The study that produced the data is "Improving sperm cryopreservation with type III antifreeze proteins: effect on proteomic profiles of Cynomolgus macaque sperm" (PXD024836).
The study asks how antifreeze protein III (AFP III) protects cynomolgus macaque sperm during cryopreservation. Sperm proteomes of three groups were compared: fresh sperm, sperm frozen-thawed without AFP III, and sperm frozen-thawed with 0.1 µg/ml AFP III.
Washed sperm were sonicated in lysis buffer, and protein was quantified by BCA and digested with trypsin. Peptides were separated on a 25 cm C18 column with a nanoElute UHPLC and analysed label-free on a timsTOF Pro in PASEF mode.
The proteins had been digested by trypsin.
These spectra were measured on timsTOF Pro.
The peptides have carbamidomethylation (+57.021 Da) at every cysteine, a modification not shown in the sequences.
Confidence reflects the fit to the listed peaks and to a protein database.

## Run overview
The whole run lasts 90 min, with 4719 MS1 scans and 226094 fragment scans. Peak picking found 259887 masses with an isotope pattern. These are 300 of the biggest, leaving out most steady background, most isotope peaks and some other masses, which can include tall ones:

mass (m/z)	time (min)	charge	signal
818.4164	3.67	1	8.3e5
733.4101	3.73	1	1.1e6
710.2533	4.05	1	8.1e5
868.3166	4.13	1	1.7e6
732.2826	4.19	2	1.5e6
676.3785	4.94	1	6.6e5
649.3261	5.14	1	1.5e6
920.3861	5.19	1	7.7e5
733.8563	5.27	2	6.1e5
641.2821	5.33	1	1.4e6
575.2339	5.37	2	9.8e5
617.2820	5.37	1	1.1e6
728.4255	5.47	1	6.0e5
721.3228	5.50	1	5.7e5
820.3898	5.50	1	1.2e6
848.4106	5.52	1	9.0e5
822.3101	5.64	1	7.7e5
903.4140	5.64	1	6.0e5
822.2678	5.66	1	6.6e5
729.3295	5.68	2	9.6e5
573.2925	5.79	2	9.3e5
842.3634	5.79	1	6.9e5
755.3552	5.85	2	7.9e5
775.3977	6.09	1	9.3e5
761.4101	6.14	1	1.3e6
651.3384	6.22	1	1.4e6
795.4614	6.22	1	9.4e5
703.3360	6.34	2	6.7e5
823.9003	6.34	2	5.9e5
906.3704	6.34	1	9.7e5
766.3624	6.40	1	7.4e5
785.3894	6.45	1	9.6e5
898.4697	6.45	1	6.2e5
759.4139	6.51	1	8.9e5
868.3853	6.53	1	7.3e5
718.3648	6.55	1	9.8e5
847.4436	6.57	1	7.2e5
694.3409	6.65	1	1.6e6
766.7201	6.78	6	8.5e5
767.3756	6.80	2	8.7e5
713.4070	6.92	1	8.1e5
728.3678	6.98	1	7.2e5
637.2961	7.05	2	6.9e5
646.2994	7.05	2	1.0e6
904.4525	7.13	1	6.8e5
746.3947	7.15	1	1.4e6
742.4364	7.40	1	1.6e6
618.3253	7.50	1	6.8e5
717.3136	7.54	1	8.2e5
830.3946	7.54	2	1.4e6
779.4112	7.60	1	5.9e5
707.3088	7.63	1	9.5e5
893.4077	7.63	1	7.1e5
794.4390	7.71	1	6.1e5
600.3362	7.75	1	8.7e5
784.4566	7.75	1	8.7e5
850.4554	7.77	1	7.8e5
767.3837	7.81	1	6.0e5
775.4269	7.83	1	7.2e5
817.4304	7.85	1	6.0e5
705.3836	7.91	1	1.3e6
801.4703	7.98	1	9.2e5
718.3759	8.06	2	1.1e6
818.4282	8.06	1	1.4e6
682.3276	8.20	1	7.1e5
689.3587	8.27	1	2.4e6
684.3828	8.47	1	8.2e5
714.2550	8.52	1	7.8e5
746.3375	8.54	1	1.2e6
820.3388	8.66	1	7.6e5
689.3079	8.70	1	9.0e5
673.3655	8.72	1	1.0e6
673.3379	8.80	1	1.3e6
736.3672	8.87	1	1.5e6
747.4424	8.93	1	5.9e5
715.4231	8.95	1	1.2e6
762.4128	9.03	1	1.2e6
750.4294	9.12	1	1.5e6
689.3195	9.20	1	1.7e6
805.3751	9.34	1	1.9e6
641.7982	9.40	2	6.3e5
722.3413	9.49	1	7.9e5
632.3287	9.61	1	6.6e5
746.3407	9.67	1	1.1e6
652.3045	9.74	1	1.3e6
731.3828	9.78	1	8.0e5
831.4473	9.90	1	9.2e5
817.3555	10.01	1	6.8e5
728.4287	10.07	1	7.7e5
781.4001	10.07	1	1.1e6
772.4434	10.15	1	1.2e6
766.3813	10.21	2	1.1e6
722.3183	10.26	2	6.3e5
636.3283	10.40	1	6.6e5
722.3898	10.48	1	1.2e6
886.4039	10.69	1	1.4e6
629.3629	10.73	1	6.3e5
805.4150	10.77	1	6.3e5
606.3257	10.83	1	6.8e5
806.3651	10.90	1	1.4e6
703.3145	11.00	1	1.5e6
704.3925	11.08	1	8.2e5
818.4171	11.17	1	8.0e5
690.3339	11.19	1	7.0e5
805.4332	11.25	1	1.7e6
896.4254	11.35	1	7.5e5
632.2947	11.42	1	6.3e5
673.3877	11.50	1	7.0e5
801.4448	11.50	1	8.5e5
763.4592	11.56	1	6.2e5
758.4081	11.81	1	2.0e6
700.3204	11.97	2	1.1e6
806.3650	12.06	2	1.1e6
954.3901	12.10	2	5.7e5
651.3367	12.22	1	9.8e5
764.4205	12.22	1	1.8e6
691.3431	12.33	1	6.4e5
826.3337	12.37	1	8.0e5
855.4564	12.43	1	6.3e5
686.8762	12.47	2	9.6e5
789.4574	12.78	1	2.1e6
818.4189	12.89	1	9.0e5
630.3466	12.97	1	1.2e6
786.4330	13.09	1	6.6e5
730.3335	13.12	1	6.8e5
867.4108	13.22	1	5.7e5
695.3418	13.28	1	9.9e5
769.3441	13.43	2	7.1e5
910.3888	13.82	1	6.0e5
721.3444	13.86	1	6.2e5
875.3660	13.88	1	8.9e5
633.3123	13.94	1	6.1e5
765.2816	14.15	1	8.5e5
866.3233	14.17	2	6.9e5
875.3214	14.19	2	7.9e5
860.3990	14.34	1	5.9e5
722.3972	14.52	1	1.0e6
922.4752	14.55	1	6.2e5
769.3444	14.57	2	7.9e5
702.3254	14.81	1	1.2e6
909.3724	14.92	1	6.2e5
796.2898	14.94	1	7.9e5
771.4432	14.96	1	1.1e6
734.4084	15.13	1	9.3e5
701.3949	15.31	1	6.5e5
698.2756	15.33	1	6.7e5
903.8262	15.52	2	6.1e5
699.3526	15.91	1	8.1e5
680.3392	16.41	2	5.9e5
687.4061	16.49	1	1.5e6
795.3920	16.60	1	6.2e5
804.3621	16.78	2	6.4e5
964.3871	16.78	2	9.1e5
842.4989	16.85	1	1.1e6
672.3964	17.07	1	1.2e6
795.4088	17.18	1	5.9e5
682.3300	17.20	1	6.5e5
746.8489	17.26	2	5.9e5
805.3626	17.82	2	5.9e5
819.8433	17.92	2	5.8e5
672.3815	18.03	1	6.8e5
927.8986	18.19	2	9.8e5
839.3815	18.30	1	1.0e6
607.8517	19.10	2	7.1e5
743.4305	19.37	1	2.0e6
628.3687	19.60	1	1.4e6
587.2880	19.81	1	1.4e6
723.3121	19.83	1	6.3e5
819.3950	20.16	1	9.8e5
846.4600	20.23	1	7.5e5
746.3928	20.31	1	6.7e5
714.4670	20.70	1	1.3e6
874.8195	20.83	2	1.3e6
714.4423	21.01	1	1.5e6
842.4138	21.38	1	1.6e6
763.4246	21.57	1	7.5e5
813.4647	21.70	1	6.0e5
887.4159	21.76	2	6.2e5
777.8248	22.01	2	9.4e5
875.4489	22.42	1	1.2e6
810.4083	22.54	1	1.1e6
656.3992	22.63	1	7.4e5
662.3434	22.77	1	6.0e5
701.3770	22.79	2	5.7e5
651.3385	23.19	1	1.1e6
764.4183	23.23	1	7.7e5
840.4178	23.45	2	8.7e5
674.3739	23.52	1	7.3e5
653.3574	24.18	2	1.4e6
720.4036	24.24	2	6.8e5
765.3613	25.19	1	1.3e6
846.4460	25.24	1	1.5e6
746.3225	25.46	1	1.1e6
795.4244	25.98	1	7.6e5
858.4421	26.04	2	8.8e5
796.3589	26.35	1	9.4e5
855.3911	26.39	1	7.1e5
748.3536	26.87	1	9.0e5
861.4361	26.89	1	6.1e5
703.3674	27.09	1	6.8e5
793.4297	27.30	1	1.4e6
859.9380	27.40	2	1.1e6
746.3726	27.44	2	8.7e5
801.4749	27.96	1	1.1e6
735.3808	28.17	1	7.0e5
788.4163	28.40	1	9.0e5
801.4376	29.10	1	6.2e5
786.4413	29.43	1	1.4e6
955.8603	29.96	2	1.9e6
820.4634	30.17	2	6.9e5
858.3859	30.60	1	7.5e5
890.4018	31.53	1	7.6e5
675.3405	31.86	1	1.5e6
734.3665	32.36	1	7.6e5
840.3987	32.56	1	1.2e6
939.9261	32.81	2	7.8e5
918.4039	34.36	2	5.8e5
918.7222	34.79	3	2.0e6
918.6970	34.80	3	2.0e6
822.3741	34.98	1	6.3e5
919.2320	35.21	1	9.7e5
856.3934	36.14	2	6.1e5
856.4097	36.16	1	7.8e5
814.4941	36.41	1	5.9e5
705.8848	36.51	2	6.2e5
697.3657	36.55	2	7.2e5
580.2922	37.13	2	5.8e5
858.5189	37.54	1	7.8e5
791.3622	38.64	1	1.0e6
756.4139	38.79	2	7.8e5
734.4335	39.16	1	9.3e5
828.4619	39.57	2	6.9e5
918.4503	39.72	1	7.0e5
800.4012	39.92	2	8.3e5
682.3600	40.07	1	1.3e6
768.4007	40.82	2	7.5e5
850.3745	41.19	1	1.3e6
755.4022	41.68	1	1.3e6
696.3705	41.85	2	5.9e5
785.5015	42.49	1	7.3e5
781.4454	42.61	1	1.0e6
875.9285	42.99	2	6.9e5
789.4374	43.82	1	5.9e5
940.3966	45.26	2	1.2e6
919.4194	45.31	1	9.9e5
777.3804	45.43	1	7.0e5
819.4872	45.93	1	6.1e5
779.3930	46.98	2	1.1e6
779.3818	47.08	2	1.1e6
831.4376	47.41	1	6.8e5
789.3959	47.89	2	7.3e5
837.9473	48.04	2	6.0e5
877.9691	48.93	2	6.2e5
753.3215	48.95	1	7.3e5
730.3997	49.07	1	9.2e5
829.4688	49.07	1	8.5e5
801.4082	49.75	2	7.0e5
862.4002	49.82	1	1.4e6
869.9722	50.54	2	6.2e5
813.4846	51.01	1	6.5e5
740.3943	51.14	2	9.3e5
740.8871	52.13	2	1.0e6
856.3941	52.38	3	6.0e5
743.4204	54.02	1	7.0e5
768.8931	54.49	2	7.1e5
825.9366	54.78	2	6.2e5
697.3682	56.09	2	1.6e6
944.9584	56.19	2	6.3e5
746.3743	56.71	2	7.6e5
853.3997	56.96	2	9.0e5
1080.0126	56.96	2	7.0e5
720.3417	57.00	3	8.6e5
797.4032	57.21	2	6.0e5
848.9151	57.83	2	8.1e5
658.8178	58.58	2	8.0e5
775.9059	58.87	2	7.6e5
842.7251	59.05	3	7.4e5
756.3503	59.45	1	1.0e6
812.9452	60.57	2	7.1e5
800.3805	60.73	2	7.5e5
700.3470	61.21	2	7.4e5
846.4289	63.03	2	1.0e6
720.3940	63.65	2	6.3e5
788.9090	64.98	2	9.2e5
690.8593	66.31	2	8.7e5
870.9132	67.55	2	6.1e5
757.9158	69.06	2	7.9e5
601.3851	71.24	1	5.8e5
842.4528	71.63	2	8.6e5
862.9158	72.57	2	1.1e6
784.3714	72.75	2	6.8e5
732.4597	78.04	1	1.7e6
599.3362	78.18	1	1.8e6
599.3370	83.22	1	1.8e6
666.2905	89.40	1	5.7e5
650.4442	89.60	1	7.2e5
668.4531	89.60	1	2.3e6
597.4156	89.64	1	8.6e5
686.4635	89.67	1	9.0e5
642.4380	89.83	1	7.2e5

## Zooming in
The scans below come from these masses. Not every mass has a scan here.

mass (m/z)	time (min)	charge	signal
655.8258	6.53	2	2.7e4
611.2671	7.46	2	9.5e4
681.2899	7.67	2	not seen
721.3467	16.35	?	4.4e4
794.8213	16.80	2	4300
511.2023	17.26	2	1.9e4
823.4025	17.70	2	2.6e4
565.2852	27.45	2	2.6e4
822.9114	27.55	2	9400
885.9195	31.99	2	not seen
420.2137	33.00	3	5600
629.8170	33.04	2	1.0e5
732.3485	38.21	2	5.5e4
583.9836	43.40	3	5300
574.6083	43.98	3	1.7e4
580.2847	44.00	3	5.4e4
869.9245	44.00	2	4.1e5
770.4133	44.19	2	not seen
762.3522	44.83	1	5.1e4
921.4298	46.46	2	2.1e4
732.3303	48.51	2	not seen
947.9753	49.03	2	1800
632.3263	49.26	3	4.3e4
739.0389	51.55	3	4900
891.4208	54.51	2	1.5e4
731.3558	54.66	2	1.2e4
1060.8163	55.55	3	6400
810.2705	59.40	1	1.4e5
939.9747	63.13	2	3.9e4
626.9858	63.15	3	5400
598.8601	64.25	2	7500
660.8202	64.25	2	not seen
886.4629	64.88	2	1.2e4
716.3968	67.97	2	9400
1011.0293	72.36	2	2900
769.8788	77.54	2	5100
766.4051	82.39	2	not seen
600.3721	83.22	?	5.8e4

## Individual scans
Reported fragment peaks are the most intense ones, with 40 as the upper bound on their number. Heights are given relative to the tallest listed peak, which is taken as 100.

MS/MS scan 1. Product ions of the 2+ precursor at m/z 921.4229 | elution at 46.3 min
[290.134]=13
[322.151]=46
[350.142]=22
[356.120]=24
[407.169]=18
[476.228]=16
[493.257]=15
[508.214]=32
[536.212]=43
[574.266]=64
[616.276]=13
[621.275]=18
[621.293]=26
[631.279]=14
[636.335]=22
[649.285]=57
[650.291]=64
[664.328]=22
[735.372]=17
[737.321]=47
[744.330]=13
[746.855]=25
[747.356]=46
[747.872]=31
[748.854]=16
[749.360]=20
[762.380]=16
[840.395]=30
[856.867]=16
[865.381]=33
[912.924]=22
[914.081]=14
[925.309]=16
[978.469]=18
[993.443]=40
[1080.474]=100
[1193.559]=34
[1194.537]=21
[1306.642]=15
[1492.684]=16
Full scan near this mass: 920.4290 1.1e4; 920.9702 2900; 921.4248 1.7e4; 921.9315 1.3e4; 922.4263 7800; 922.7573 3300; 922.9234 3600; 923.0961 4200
Sequence: YWGEIISQQYHFDR 99%
Explained peaks: 1080.474 is y8, 574.266 is y4, 649.285 is b5, 737.321 is y5, 322.151 is a2, 536.212 is b4, 993.443 is y7, 1193.559 is y9, 865.381 is y6, 508.214 is a4, 621.293 is a5, 746.855 is y12++, 350.142 is b2, 407.169 is b3, 762.380 is b6, 1306.642 is y10, 631.279 is b5-H2O

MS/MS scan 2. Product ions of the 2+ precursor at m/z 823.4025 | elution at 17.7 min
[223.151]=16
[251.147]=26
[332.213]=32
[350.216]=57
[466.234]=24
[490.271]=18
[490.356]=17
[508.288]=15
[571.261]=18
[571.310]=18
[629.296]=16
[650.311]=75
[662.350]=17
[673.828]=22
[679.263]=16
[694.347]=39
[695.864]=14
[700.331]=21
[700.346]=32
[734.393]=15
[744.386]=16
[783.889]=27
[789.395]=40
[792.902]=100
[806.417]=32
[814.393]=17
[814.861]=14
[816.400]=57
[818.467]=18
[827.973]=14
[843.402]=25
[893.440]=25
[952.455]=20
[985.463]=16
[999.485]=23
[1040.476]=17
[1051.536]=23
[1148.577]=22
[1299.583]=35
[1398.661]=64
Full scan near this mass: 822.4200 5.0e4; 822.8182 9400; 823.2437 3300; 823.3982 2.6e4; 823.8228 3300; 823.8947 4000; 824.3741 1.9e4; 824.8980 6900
Sequence: LDAGHTVYQVSQAEK 90%
Explained peaks: 650.311 is b12++, 789.395 is y7, 694.347 is b7, 700.346 is y13-H2O++, 1051.536 is y9, 673.828 is y12++, 952.455 is y8, 814.393 is prec-H2O++, 985.463 is b9

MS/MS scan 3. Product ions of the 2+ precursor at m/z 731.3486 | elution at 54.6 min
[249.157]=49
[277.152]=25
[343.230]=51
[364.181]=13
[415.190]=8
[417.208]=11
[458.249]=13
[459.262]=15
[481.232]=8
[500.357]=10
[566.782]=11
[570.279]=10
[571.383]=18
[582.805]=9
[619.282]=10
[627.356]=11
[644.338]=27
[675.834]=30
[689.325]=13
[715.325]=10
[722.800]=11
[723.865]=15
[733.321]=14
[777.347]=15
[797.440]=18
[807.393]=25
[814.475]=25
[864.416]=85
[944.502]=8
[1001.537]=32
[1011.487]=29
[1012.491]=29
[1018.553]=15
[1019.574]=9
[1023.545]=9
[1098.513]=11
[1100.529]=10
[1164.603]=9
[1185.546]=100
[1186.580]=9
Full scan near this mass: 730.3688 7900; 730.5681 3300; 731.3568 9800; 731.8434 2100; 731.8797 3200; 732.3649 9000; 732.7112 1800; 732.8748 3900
Sequence: YISSFGYWDPVK 99%
Explained peaks: 1185.546 is y10, 864.416 is y7, 343.230 is y3, 249.157 is a2, 1012.491 is y8 13C, 1011.487 is y8, 644.338 is y5, 277.152 is b2, 807.393 is y6, 364.181 is b3, 1098.513 is y9

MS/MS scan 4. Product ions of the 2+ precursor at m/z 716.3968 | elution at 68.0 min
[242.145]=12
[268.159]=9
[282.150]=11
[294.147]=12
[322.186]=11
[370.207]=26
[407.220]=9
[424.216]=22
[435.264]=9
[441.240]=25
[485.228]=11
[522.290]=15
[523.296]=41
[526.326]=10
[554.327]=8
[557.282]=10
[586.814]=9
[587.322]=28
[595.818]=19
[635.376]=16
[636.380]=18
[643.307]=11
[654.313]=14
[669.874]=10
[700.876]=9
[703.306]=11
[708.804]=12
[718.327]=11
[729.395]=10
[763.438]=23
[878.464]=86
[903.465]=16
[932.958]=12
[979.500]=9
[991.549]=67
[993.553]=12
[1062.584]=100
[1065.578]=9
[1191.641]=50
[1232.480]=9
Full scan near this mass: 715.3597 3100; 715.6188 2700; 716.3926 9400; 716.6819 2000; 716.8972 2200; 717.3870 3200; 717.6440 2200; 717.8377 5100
Sequence: GALQAIDQLSLFR 99%
Explained peaks: 1062.584 is y9, 878.464 is y7, 991.549 is y8, 523.296 is y9-NH3++, 587.322 is y10-NH3++, 370.207 is b4, 441.240 is b5, 763.438 is y6, 424.216 is b5-NH3, 595.818 is y10++, 635.376 is y5, 522.290 is y4, 242.145 is b3, 322.186 is y2, 526.326 is a6, 979.500 is b10-H2O, 435.264 is y3, 586.814 is y10-H2O++, 554.327 is b6

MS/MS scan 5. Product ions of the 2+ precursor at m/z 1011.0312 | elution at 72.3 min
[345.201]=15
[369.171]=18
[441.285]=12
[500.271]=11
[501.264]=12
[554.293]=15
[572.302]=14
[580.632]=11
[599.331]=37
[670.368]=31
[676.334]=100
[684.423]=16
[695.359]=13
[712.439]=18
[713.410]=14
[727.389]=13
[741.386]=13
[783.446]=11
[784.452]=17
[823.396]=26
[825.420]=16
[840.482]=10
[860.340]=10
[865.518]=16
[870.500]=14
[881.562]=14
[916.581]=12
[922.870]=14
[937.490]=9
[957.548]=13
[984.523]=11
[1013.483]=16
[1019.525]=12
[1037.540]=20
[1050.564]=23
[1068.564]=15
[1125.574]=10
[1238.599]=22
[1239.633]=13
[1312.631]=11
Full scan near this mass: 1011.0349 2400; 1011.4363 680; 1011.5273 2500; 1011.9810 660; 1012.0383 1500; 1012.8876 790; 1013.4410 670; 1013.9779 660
Sequence: LADTVVLAGGSTLFPGFAER 90%
Explained peaks: 676.334 is y6, 599.331 is b6, 823.396 is y7, 1238.599 is y12, 1037.540 is y9, 1019.525 is y9-H2O, 500.271 is b5, 783.446 is b8, 984.523 is b11, 840.482 is b9

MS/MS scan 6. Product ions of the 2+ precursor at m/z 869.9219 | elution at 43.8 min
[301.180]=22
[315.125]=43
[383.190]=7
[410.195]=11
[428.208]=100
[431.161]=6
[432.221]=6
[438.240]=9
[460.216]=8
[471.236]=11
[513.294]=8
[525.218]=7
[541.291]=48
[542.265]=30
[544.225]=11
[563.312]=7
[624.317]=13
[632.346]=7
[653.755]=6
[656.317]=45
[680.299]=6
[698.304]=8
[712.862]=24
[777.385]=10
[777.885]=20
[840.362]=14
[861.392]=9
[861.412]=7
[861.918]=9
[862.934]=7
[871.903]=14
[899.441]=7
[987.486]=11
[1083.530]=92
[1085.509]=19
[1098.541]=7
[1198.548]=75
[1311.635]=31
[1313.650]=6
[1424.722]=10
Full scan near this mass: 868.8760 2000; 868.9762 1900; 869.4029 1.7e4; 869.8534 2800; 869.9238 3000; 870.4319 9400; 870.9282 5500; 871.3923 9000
Sequence: NAELIDPSFQWHGPK 99%
Explained peaks: 428.208 is b4, 1083.530 is y9, 1198.548 is y10, 541.291 is b5, 656.317 is b6, 315.125 is b3, 1311.635 is y11, 542.265 is y9++, 712.862 is y12++, 301.180 is y3, 777.885 is y13++ 13C, 624.317 is y5, 471.236 is int(ELID), 410.195 is b4-H2O, 777.385 is y13++, 1424.722 is y12, 861.918 is prec-NH3++ 13C, 438.240 is y4, 513.294 is a5, 460.216 is int(PSFQ), 861.412 is prec-NH3++, 899.441 is y7

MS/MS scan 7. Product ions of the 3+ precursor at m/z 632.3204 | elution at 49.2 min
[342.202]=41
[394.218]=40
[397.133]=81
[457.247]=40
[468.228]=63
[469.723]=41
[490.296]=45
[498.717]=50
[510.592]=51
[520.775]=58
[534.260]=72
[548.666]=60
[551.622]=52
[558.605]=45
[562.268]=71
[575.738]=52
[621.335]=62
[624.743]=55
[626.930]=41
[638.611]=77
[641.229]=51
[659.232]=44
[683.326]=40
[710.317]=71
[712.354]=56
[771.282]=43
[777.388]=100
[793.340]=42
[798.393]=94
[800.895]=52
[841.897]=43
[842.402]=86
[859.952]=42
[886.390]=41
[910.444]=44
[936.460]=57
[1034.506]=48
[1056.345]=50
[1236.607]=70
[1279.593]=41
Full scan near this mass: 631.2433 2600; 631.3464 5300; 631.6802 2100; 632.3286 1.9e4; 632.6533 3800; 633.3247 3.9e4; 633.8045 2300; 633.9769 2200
Sequence: IVEGLM[Oxidation]TTVHSYTATQK 75%
Explained peaks: 777.388 is y14++, 798.393 is y7, 842.402 is y15++ 13C, 1236.607 is y11, 468.228 is y8++, 1034.506 is y9, 841.897 is y15++, 342.202 is b3, 683.326 is y12-H2O++

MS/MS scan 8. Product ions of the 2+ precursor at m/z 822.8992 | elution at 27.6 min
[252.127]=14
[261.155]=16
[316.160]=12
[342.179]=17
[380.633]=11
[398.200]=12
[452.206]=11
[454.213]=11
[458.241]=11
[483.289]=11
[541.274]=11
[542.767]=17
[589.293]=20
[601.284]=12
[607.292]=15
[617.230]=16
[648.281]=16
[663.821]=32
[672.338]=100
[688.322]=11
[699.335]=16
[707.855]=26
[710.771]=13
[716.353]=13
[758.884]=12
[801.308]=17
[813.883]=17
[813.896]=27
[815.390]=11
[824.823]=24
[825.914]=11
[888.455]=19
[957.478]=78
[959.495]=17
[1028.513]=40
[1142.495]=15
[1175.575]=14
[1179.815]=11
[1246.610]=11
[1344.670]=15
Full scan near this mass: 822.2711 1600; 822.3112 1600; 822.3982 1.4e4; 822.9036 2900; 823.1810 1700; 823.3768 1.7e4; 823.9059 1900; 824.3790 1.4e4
Sequence: ETAPAFAANQVFHNK 99%
Explained peaks: 672.338 is y12++, 957.478 is y8, 1028.513 is y9, 663.821 is y12-NH3++, 813.896 is prec-H2O++, 707.855 is y13++, 699.335 is y13-NH3++, 261.155 is y2, 1175.575 is y10, 316.160 is int(PAF), 1246.610 is y11, 688.322 is b7, 452.206 is b5-H2O

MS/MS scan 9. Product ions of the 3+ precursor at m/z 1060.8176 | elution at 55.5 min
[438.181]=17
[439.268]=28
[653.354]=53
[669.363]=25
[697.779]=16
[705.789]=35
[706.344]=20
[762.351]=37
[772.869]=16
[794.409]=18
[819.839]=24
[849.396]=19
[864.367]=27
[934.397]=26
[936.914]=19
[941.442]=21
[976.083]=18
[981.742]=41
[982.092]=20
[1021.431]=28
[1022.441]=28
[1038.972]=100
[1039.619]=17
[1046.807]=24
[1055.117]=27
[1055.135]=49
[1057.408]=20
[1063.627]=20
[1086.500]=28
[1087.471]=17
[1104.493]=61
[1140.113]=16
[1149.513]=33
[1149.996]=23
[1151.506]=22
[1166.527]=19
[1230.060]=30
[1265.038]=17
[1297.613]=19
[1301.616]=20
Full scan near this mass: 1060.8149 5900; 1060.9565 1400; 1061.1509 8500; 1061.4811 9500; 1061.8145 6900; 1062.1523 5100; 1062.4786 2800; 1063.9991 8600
Sequence: IQPTNVCAGYPLGK[Carbamyl]IDTCQGDSGGPLMCK 40%
Explained peaks: 1038.972 is y19++, 1104.493 is b10, 653.354 is b6, 1055.135 is prec-NH3+++, 762.351 is y7, 705.789 is y13++, 1149.513 is y11, 1230.060 is b23-NH3++, 1022.441 is y10 13C, 1086.500 is b10-H2O, 1021.431 is y10, 819.839 is y15++, 941.442 is b9, 849.396 is y8, 1166.527 is b21++, 1297.613 is b12-NH3, 1087.471 is b10-NH3, 438.181 is y3

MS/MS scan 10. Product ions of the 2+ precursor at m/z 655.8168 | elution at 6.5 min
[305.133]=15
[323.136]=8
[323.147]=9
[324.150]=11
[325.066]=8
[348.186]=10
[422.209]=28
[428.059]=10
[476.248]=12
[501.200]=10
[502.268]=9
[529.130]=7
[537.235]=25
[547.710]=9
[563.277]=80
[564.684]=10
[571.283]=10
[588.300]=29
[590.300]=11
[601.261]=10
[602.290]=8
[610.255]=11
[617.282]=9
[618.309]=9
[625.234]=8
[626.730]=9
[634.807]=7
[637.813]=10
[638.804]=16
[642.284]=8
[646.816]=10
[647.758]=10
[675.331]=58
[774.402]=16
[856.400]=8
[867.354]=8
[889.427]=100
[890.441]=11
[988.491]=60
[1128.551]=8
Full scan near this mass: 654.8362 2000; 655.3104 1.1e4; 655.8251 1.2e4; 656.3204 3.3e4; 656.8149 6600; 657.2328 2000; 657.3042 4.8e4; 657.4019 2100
Sequence: GQHVDVSPTSQR 99%
Explained peaks: 889.427 is y8, 563.277 is y10++, 988.491 is y9, 675.331 is y6, 588.300 is y5, 422.209 is b4, 537.235 is b5, 774.402 is y7, 305.133 is b3-H2O, 571.283 is y5-NH3, 646.816 is prec-H2O++, 618.309 is y11-H2O++, 323.147 is b3

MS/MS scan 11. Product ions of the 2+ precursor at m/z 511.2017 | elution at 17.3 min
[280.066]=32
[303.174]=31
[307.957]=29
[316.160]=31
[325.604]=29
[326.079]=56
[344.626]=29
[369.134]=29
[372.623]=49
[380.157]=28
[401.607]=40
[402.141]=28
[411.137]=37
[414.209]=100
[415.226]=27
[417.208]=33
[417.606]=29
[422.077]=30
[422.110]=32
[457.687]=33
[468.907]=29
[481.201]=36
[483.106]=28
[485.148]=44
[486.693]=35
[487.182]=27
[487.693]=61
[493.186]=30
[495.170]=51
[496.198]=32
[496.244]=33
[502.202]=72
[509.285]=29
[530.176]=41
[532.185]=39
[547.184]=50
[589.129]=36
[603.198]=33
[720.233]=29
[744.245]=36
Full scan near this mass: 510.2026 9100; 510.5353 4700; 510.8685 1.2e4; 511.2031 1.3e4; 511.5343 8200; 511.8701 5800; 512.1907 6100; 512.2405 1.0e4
Sequence: unidentified

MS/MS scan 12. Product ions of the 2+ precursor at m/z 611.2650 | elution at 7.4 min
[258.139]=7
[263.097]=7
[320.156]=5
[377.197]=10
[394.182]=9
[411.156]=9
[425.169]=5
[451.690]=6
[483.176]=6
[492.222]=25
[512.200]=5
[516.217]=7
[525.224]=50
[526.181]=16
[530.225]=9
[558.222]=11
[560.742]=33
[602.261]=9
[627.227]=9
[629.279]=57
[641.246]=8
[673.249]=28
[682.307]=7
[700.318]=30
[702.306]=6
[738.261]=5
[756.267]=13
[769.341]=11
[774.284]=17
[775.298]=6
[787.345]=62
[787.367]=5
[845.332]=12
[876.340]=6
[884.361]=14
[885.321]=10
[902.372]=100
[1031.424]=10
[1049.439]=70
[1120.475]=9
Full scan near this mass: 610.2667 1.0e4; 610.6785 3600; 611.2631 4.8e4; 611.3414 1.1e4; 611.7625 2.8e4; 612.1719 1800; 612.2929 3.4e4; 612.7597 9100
Sequence: TAFDSAHDTEK 99%
Explained peaks: 902.372 is y8, 1049.439 is y9, 787.345 is y7, 629.279 is y5, 525.224 is y9++, 560.742 is y10++, 700.318 is y6, 492.222 is y4, 884.361 is y8-H2O, 845.332 is b8, 769.341 is y7-H2O, 377.197 is y3, 1031.424 is y9-H2O, 602.261 is prec-H2O++, 1120.475 is y10, 411.156 is int(DSAH), 516.217 is y9-H2O++, 258.139 is y2-H2O, 263.097 is int(FD), 682.307 is y6-H2O, 451.690 is y8++, 483.176 is int(HDTE), 425.169 is int(AHDT), 320.156 is b3

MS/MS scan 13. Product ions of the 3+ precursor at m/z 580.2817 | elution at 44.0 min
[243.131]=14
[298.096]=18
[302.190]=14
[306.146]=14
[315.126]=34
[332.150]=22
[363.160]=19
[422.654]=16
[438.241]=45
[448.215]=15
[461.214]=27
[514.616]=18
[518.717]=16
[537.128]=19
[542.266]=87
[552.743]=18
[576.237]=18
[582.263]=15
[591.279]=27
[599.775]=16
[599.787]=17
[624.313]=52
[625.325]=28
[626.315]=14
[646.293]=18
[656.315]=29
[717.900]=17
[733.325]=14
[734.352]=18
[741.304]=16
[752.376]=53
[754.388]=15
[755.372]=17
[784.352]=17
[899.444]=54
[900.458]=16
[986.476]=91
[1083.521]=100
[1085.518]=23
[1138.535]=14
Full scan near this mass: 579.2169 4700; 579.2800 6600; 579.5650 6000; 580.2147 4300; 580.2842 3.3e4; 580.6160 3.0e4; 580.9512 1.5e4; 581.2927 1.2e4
Same neutral mass as scan 6, at another charge and at about the same time. Recurring here: that scan's b3, b6, y4, y5, y7, y9 and y9++.
Sequence: NAELIDPSFQWHGPK 99%
Explained peaks: 1083.521 is y9, 986.476 is y8, 542.266 is y9++, 899.444 is y7, 752.376 is y6, 624.313 is y5, 438.241 is y4, 315.126 is b3, 656.315 is b6, 363.160 is int(SFQ), 298.096 is b3-NH3, 646.293 is int(PSFQW), 599.787 is y10++, 243.131 is int(EL)

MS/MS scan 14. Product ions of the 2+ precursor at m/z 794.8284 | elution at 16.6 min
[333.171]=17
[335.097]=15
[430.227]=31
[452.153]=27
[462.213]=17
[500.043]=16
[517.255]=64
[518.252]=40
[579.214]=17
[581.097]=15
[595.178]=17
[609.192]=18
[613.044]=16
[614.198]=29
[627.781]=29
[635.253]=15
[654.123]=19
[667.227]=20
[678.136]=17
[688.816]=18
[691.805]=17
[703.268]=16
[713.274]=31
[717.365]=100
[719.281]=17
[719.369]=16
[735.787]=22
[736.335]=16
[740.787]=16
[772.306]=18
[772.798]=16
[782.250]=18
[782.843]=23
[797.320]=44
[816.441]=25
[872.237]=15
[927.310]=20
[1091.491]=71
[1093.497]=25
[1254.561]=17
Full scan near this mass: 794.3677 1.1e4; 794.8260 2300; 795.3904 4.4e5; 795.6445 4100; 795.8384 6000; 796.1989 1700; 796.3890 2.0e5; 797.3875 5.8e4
Sequence: SCSYN[Deamidated]CVTVSPDAK 99%
Explained peaks: 717.365 is y7, 1091.491 is y10, 517.255 is y5, 430.227 is y4, 627.781 is y11++, 816.441 is y8, 333.171 is y3, 1254.561 is y11, 595.178 is b5-H2O, 335.097 is b3

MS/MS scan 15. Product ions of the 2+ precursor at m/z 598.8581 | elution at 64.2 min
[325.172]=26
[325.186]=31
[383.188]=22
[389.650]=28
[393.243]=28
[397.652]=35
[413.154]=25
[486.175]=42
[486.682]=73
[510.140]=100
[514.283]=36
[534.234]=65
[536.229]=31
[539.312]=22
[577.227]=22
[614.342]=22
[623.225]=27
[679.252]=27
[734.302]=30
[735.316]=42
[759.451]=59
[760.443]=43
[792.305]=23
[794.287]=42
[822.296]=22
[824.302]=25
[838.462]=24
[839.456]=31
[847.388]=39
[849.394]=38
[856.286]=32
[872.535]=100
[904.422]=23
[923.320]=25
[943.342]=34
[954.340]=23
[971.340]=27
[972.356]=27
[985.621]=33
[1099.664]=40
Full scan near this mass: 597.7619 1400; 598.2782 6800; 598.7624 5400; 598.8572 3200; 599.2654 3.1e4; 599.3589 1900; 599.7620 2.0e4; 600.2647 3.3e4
Sequence: PNIITLADIVK 99%
Explained peaks: 872.535 is y8, 759.451 is y7, 1099.664 is y10, 985.621 is y9, 325.186 is b3, 838.462 is b8, 539.312 is b5

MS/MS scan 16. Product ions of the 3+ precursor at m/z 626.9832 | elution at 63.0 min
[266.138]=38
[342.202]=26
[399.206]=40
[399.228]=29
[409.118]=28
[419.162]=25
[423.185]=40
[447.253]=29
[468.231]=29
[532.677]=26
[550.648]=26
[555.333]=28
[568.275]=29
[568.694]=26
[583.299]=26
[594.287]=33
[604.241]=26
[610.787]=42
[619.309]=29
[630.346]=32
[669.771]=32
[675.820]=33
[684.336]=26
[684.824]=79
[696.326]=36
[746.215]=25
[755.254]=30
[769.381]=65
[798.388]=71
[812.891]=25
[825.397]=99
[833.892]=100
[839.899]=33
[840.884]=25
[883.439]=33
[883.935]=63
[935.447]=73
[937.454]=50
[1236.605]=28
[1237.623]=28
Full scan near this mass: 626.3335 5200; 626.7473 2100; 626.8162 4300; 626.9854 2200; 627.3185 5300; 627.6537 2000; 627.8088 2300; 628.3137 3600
Sequence: IVEGLMTTVHSYTATQK 99%
Explained peaks: 833.892 is y15++, 825.397 is y15-NH3++, 935.447 is y8, 798.388 is y7, 769.381 is y14++, 883.935 is y16++ 13C, 423.185 is int(SYTA), 266.138 is y5-NH3++, 675.820 is y12-NH3++, 883.439 is y16++, 468.231 is y8++, 399.228 is b4, 447.253 is y4, 1236.605 is y11, 684.336 is y12++, 342.202 is b3

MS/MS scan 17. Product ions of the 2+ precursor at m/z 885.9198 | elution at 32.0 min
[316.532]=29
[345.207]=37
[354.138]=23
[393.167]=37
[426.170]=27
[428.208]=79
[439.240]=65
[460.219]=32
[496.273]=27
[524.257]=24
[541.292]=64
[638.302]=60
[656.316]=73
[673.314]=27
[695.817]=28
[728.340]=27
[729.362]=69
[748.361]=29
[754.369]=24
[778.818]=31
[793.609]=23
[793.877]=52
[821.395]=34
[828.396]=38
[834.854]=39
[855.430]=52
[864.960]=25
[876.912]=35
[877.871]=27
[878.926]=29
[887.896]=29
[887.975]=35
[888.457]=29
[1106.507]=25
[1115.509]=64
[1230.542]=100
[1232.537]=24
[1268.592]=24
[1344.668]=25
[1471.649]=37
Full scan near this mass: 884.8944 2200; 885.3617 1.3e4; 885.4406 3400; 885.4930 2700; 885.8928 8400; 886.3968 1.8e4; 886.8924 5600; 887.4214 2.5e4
Sequence: not identified

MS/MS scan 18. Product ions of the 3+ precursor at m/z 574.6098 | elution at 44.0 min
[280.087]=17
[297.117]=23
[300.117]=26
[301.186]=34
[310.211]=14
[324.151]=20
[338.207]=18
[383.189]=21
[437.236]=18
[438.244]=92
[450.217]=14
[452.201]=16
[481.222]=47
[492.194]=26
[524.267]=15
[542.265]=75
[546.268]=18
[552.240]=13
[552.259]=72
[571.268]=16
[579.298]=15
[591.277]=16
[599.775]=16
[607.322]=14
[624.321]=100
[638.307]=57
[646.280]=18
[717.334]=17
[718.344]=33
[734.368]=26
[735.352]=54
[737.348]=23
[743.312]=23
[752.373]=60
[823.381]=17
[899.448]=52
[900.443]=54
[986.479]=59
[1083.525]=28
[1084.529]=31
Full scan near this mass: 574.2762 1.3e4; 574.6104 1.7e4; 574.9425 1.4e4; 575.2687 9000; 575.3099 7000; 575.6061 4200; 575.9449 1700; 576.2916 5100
Compared with scan 13, the neutral mass is about 17.02 Da lighter. The peaks in common include scan 13's y4, y5, y6, y7, y8, y9, y9++ and y10++.
Sequence: N[Ammonia-loss]AELIDPSFQWHGPK 65%
Explained peaks: 624.321 is y5, 438.244 is y4, 542.265 is y9++, 752.373 is y6, 986.479 is y8, 735.352 is y6-NH3, 899.448 is y7, 301.186 is y3, 718.344 is b7-H2O, 1084.529 is y9 13C, 1083.525 is y9, 300.117 is int(DPS), 280.087 is b3-H2O, 823.381 is b8, 599.775 is y10++, 452.201 is int(QWH), 591.277 is y10-NH3++, 524.267 is b5

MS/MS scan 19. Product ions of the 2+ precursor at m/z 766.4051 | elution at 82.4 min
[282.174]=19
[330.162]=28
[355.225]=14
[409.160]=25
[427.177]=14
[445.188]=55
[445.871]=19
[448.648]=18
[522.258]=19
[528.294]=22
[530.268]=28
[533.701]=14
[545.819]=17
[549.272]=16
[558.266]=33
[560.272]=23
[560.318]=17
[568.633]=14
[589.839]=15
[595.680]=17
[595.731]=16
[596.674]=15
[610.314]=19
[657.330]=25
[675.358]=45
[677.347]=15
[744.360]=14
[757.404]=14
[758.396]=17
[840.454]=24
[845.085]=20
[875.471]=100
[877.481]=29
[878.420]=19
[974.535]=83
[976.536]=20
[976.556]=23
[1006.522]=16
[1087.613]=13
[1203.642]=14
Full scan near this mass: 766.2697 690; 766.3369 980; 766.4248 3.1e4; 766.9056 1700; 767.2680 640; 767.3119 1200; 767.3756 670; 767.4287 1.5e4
Sequence: SLEDLVSLFMIHK 99%
Explained peaks: 875.471 is y7, 974.535 is y8, 445.188 is b4, 675.358 is y5, 558.266 is b5, 330.162 is b3, 657.330 is b6, 528.294 is y4, 427.177 is b4-H2O, 757.404 is prec-H2O++, 744.360 is b7, 1087.613 is y9

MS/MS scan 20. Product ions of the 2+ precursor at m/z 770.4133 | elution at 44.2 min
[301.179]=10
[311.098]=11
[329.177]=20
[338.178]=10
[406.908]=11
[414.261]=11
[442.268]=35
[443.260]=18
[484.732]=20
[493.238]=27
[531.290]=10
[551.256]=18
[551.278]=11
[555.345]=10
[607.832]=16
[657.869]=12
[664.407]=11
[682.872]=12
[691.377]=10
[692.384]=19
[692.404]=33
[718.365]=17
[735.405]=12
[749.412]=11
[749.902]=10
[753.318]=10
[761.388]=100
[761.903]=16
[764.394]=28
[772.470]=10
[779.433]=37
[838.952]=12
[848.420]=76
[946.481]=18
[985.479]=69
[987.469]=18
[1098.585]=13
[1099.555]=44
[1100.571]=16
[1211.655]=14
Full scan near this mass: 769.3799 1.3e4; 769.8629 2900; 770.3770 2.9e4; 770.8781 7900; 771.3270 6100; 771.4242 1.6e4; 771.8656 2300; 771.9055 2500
Sequence: SAAVILHSPLTSGMR 99%
Explained peaks: 761.388 is y7, 848.420 is y8, 985.479 is y9, 779.433 is b8, 442.268 is b5, 692.404 is b7, 493.238 is y9++, 484.732 is y9-NH3++, 329.177 is b4, 551.256 is y5, 761.903 is prec-NH3++, 1211.655 is y11, 682.872 is y13-NH3++, 664.407 is a7, 338.178 is int(LHS), 555.345 is b6, 691.377 is y13++

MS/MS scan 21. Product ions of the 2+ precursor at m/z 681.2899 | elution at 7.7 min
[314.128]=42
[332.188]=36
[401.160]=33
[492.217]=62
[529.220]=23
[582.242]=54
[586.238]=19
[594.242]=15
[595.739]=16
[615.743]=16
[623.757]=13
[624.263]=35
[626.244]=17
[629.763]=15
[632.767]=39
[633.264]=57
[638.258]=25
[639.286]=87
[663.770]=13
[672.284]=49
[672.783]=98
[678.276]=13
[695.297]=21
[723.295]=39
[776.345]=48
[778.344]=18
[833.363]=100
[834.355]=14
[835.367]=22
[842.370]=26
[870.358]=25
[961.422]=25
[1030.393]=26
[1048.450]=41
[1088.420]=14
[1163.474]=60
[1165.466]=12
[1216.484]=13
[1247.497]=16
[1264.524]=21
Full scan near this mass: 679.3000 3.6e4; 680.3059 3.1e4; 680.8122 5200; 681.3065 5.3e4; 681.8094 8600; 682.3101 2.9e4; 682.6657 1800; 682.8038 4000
Sequence: PTDSQGHFCGQK 99%
Explained peaks: 833.363 is y7, 672.783 is prec-NH3++, 639.286 is y5, 492.217 is y4, 1163.474 is y10, 633.264 is y11++ 13C, 582.242 is y10++, 672.284 is prec-H2O++, 776.345 is y6, 314.128 is b3, 1048.450 is y9, 723.295 is b7, 632.767 is y11++, 332.188 is y3, 401.160 is b4, 1030.393 is b9, 842.370 is a8, 961.422 is y8, 870.358 is b8, 529.220 is b5, 1264.524 is y11, 586.238 is b6, 1247.497 is y11-NH3, 623.757 is y11-H2O++

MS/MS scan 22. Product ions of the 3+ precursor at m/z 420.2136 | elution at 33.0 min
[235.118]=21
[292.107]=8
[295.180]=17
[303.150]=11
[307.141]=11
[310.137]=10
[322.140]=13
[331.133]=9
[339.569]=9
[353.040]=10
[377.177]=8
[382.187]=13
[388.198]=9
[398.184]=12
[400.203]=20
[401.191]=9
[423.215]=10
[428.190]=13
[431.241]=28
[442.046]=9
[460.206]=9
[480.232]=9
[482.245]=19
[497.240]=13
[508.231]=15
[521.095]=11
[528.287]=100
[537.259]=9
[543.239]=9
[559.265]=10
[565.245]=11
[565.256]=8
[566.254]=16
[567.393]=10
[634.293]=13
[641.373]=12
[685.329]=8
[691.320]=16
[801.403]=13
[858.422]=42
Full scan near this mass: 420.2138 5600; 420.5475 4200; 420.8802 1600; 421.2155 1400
Sequence: FVGPGCLPHFK 99%
Explained peaks: 528.287 is y4, 858.422 is y7, 431.241 is y3, 508.231 is int(CLPH), 801.403 is y6, 382.187 is int(PHF), 641.373 is y5

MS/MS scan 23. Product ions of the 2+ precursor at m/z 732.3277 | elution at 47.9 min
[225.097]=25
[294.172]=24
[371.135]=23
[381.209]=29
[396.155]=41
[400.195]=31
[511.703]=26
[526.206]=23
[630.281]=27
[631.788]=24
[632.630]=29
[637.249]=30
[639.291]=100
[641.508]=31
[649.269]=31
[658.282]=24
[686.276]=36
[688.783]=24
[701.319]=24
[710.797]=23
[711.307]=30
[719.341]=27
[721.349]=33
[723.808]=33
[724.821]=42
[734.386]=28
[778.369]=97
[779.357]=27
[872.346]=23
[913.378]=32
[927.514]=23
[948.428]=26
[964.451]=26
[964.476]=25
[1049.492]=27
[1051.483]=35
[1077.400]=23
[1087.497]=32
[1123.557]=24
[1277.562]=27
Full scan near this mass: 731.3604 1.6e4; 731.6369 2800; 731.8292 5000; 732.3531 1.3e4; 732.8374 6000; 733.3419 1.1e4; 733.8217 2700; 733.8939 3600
Sequence: WPESWGMDSLQK 90%
Explained peaks: 639.291 is y11++, 778.369 is y7, 1051.483 is y9, 721.349 is y6, 723.808 is prec-NH3++, 630.281 is y11-H2O++, 1277.562 is y11, 964.451 is y8

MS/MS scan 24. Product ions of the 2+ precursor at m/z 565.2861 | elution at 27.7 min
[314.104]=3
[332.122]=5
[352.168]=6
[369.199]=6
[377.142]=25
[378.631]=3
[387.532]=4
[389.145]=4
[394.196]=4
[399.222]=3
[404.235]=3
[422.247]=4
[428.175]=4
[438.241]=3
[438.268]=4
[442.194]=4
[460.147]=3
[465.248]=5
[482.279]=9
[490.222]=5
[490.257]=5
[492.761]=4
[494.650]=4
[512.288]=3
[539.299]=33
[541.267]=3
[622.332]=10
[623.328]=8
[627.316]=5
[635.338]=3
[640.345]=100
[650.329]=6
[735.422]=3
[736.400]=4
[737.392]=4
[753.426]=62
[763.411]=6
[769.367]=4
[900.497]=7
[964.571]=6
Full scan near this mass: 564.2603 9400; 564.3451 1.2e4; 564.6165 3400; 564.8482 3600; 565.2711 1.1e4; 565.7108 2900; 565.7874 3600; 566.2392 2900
Sequence: DNFLTGLGHR 99%
Explained peaks: 640.345 is y6, 753.426 is y7, 539.299 is y5, 377.142 is b3, 622.332 is y6-H2O, 482.279 is y4, 900.497 is y8, 369.199 is y3, 352.168 is y3-NH3, 490.222 is b4, 465.248 is y4-NH3, 736.400 is y7-NH3, 735.422 is y7-H2O

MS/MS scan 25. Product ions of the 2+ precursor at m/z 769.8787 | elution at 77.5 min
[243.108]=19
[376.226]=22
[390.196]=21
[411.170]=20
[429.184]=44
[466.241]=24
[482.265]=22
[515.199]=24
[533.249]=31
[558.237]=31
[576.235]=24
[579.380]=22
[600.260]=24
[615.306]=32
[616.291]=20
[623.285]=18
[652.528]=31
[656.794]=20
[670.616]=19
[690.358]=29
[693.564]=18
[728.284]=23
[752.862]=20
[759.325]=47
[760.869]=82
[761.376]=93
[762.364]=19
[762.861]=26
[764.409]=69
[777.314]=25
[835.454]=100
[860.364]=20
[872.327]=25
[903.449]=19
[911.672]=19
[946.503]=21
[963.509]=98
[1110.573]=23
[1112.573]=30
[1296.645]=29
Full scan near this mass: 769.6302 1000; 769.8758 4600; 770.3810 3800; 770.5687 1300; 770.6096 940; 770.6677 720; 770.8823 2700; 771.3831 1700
Sequence: QNWFQAFEILDK 90%
Explained peaks: 835.454 is y7, 963.509 is y8, 761.376 is prec-NH3++, 760.869 is prec-H2O++, 764.409 is y6, 429.184 is b3, 533.249 is int(WFQA), 558.237 is b4-H2O, 1296.645 is y10, 1110.573 is y9, 482.265 is y8++, 390.196 is int(FEI), 946.503 is y8-NH3, 411.170 is b3-H2O, 243.108 is b2

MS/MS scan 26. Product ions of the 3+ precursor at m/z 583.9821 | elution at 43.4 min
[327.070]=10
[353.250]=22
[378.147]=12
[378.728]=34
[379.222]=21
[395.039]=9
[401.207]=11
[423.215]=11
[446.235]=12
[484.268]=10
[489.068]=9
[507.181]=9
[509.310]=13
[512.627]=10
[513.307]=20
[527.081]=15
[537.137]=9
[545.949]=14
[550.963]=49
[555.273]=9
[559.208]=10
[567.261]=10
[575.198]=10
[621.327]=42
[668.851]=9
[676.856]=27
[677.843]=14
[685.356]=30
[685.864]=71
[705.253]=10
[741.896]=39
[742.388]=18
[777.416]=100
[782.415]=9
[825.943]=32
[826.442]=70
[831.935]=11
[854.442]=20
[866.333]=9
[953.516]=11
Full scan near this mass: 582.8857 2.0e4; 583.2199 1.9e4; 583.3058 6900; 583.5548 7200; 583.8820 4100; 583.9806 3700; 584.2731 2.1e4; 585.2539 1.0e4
Sequence: VPALQQELDSRPQLR 99%
Explained peaks: 777.416 is y13++, 550.963 is y14+++, 621.327 is y10++, 741.896 is y12++, 378.728 is y6++, 825.943 is y14++, 685.356 is y11++, 513.307 is y4, 854.442 is y7-NH3, 509.310 is b5, 484.268 is y8-NH3++

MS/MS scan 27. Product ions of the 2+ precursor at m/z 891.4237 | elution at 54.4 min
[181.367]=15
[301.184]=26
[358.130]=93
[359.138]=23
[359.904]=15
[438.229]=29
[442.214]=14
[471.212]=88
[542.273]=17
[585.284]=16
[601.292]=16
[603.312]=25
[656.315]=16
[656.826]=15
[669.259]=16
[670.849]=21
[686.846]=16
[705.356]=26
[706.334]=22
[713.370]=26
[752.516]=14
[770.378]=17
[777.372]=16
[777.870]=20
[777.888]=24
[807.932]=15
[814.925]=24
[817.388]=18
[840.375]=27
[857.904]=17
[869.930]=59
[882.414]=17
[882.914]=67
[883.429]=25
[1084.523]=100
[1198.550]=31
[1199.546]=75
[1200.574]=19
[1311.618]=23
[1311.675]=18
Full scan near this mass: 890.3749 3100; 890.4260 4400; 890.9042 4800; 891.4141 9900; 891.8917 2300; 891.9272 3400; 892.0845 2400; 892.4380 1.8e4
Sequence: [Carbamyl]-NAELIDPSFQWHGPK 35%
Explained peaks: 358.130 is b3, 471.212 is b4, 882.914 is prec-NH3++, 1198.550 is y10, 301.184 is y3, 883.429 is b8, 1311.618 is y11, 777.870 is y13++ 13C, 542.273 is y9++, 882.414 is prec-H2O++, 656.315 is y11++, 777.372 is y13++

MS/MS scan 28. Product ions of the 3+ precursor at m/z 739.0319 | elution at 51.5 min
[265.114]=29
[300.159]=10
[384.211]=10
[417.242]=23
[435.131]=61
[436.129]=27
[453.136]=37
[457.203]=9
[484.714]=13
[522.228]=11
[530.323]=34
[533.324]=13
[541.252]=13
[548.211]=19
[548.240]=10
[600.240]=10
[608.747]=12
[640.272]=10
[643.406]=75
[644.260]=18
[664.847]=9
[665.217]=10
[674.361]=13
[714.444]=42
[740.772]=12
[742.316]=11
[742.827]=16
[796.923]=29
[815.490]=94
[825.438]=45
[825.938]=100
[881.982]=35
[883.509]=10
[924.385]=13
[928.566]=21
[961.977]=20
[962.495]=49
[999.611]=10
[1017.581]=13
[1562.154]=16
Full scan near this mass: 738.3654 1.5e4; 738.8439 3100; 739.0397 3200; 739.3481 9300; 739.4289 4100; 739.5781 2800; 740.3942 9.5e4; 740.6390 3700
Sequence: EYCLGPTHEEAITALIAAQK 99%
Explained peaks: 815.490 is y8, 643.406 is y6, 435.131 is b3-H2O, 825.438 is y16++, 714.444 is y7, 453.136 is b3, 881.982 is y17++, 530.323 is y5, 796.923 is y15++, 265.114 is a2, 417.242 is y4, 928.566 is y9, 548.211 is b4-H2O, 644.260 is b11++, 608.747 is b10++, 742.316 is b13-H2O++, 999.611 is y10

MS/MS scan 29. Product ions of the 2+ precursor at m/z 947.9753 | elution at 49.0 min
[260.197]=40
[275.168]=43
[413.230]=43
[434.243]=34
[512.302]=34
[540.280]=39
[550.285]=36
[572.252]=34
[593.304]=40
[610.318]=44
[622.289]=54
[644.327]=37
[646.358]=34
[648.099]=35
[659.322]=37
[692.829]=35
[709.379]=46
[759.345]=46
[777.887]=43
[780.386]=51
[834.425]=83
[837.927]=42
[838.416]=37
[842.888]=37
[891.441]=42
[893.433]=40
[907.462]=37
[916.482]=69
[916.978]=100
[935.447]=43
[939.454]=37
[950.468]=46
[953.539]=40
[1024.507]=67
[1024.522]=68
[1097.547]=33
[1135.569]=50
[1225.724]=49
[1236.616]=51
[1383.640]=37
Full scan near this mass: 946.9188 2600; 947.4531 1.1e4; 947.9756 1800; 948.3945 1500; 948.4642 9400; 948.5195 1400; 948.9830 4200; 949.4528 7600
Against scan 16, the neutral mass is about 16.01 Da heavier. Shared peaks include scan 16's y8 and y11. Moved by the same mass, divided by the ion's charge: scan 16's y16++ to 891.441.
Sequence: IVEGLM[Oxidation]TTVHSYTATQK 90%
Explained peaks: 780.386 is y7-H2O, 1236.616 is y11, 1135.569 is y10, 935.447 is y8, 275.168 is y2, 891.441 is y16++, 540.280 is b10-H2O++, 939.454 is prec-NH3++, 1383.640 is y12, 512.302 is b5, 1097.547 is b10

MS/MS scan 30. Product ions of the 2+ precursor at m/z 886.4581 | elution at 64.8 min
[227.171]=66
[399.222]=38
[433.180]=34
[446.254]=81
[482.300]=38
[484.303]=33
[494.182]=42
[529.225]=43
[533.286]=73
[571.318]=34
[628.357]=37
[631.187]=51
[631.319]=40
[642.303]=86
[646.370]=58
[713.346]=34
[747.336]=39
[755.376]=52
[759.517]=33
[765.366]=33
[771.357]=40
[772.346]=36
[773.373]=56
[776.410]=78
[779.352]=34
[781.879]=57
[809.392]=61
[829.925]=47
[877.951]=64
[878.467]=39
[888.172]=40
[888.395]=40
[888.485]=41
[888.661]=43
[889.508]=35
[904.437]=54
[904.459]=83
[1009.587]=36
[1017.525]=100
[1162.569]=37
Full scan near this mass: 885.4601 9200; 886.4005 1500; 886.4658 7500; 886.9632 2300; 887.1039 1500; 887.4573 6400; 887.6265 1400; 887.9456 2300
Sequence: LILDGNEIEEISGLEK 90%
Explained peaks: 1017.525 is y9, 904.459 is y8, 446.254 is y4, 533.286 is y5, 227.171 is b2, 877.951 is prec-NH3++, 646.370 is y6, 773.373 is y14++, 755.376 is b7, 829.925 is y15++, 628.357 is y6-H2O

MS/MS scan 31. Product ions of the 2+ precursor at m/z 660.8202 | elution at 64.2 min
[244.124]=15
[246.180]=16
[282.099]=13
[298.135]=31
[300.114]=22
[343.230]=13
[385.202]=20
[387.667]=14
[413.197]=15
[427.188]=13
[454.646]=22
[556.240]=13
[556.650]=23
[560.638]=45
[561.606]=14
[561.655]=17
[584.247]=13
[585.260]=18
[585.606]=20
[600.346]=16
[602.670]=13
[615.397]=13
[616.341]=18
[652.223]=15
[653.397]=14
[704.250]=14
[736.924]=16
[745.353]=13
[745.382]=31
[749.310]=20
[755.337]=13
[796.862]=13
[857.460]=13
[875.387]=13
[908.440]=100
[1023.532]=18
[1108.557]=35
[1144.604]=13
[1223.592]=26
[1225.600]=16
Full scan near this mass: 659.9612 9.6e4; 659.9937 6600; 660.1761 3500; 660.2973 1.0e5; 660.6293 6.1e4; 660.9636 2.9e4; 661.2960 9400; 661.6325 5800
Sequence: PDSLYECLPVK 99%
Explained peaks: 908.440 is y7, 1108.557 is y9, 745.382 is y6, 1223.592 is y10, 300.114 is b3, 385.202 is a4, 616.341 is y5, 246.180 is y2, 413.197 is b4, 343.230 is y3

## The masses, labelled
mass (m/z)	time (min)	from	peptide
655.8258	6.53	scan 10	GQHVDVSPTSQR
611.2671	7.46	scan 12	TAFDSAHDTEK
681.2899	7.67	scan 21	PTDSQGHFCGQK
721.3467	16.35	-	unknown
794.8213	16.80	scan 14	SCSYN[Deamidated]CVTVSPDAK
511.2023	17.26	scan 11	unknown
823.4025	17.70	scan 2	LDAGHTVYQVSQAEK
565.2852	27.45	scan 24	DNFLTGLGHR
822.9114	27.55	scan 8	ETAPAFAANQVFHNK
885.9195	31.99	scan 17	unknown
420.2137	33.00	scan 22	FVGPGCLPHFK
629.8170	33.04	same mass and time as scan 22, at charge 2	FVGPGCLPHFK
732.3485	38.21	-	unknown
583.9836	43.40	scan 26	VPALQQELDSRPQLR
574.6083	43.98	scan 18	N[Ammonia-loss]AELIDPSFQWHGPK (uncertain)
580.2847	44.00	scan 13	NAELIDPSFQWHGPK
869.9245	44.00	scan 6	NAELIDPSFQWHGPK
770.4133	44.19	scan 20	SAAVILHSPLTSGMR
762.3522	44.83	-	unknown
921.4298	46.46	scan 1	YWGEIISQQYHFDR
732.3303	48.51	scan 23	WPESWGMDSLQK
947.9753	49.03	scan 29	IVEGLM[Oxidation]TTVHSYTATQK
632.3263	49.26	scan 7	IVEGLM[Oxidation]TTVHSYTATQK (uncertain)
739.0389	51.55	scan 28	EYCLGPTHEEAITALIAAQK
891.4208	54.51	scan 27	[Carbamyl]-NAELIDPSFQWHGPK (only a guess)
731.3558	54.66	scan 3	YISSFGYWDPVK
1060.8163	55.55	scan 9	IQPTNVCAGYPLGK[Carbamyl]IDTCQGDSGGPLMCK (only a guess)
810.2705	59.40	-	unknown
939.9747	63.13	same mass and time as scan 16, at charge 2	IVEGLMTTVHSYTATQK
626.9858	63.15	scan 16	IVEGLMTTVHSYTATQK
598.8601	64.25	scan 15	PNIITLADIVK
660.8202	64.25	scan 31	PDSLYECLPVK
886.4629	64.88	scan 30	LILDGNEIEEISGLEK
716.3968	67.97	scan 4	GALQAIDQLSLFR
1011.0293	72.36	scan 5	LADTVVLAGGSTLFPGFAER
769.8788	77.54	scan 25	QNWFQAFEILDK
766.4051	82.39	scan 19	SLEDLVSLFMIHK
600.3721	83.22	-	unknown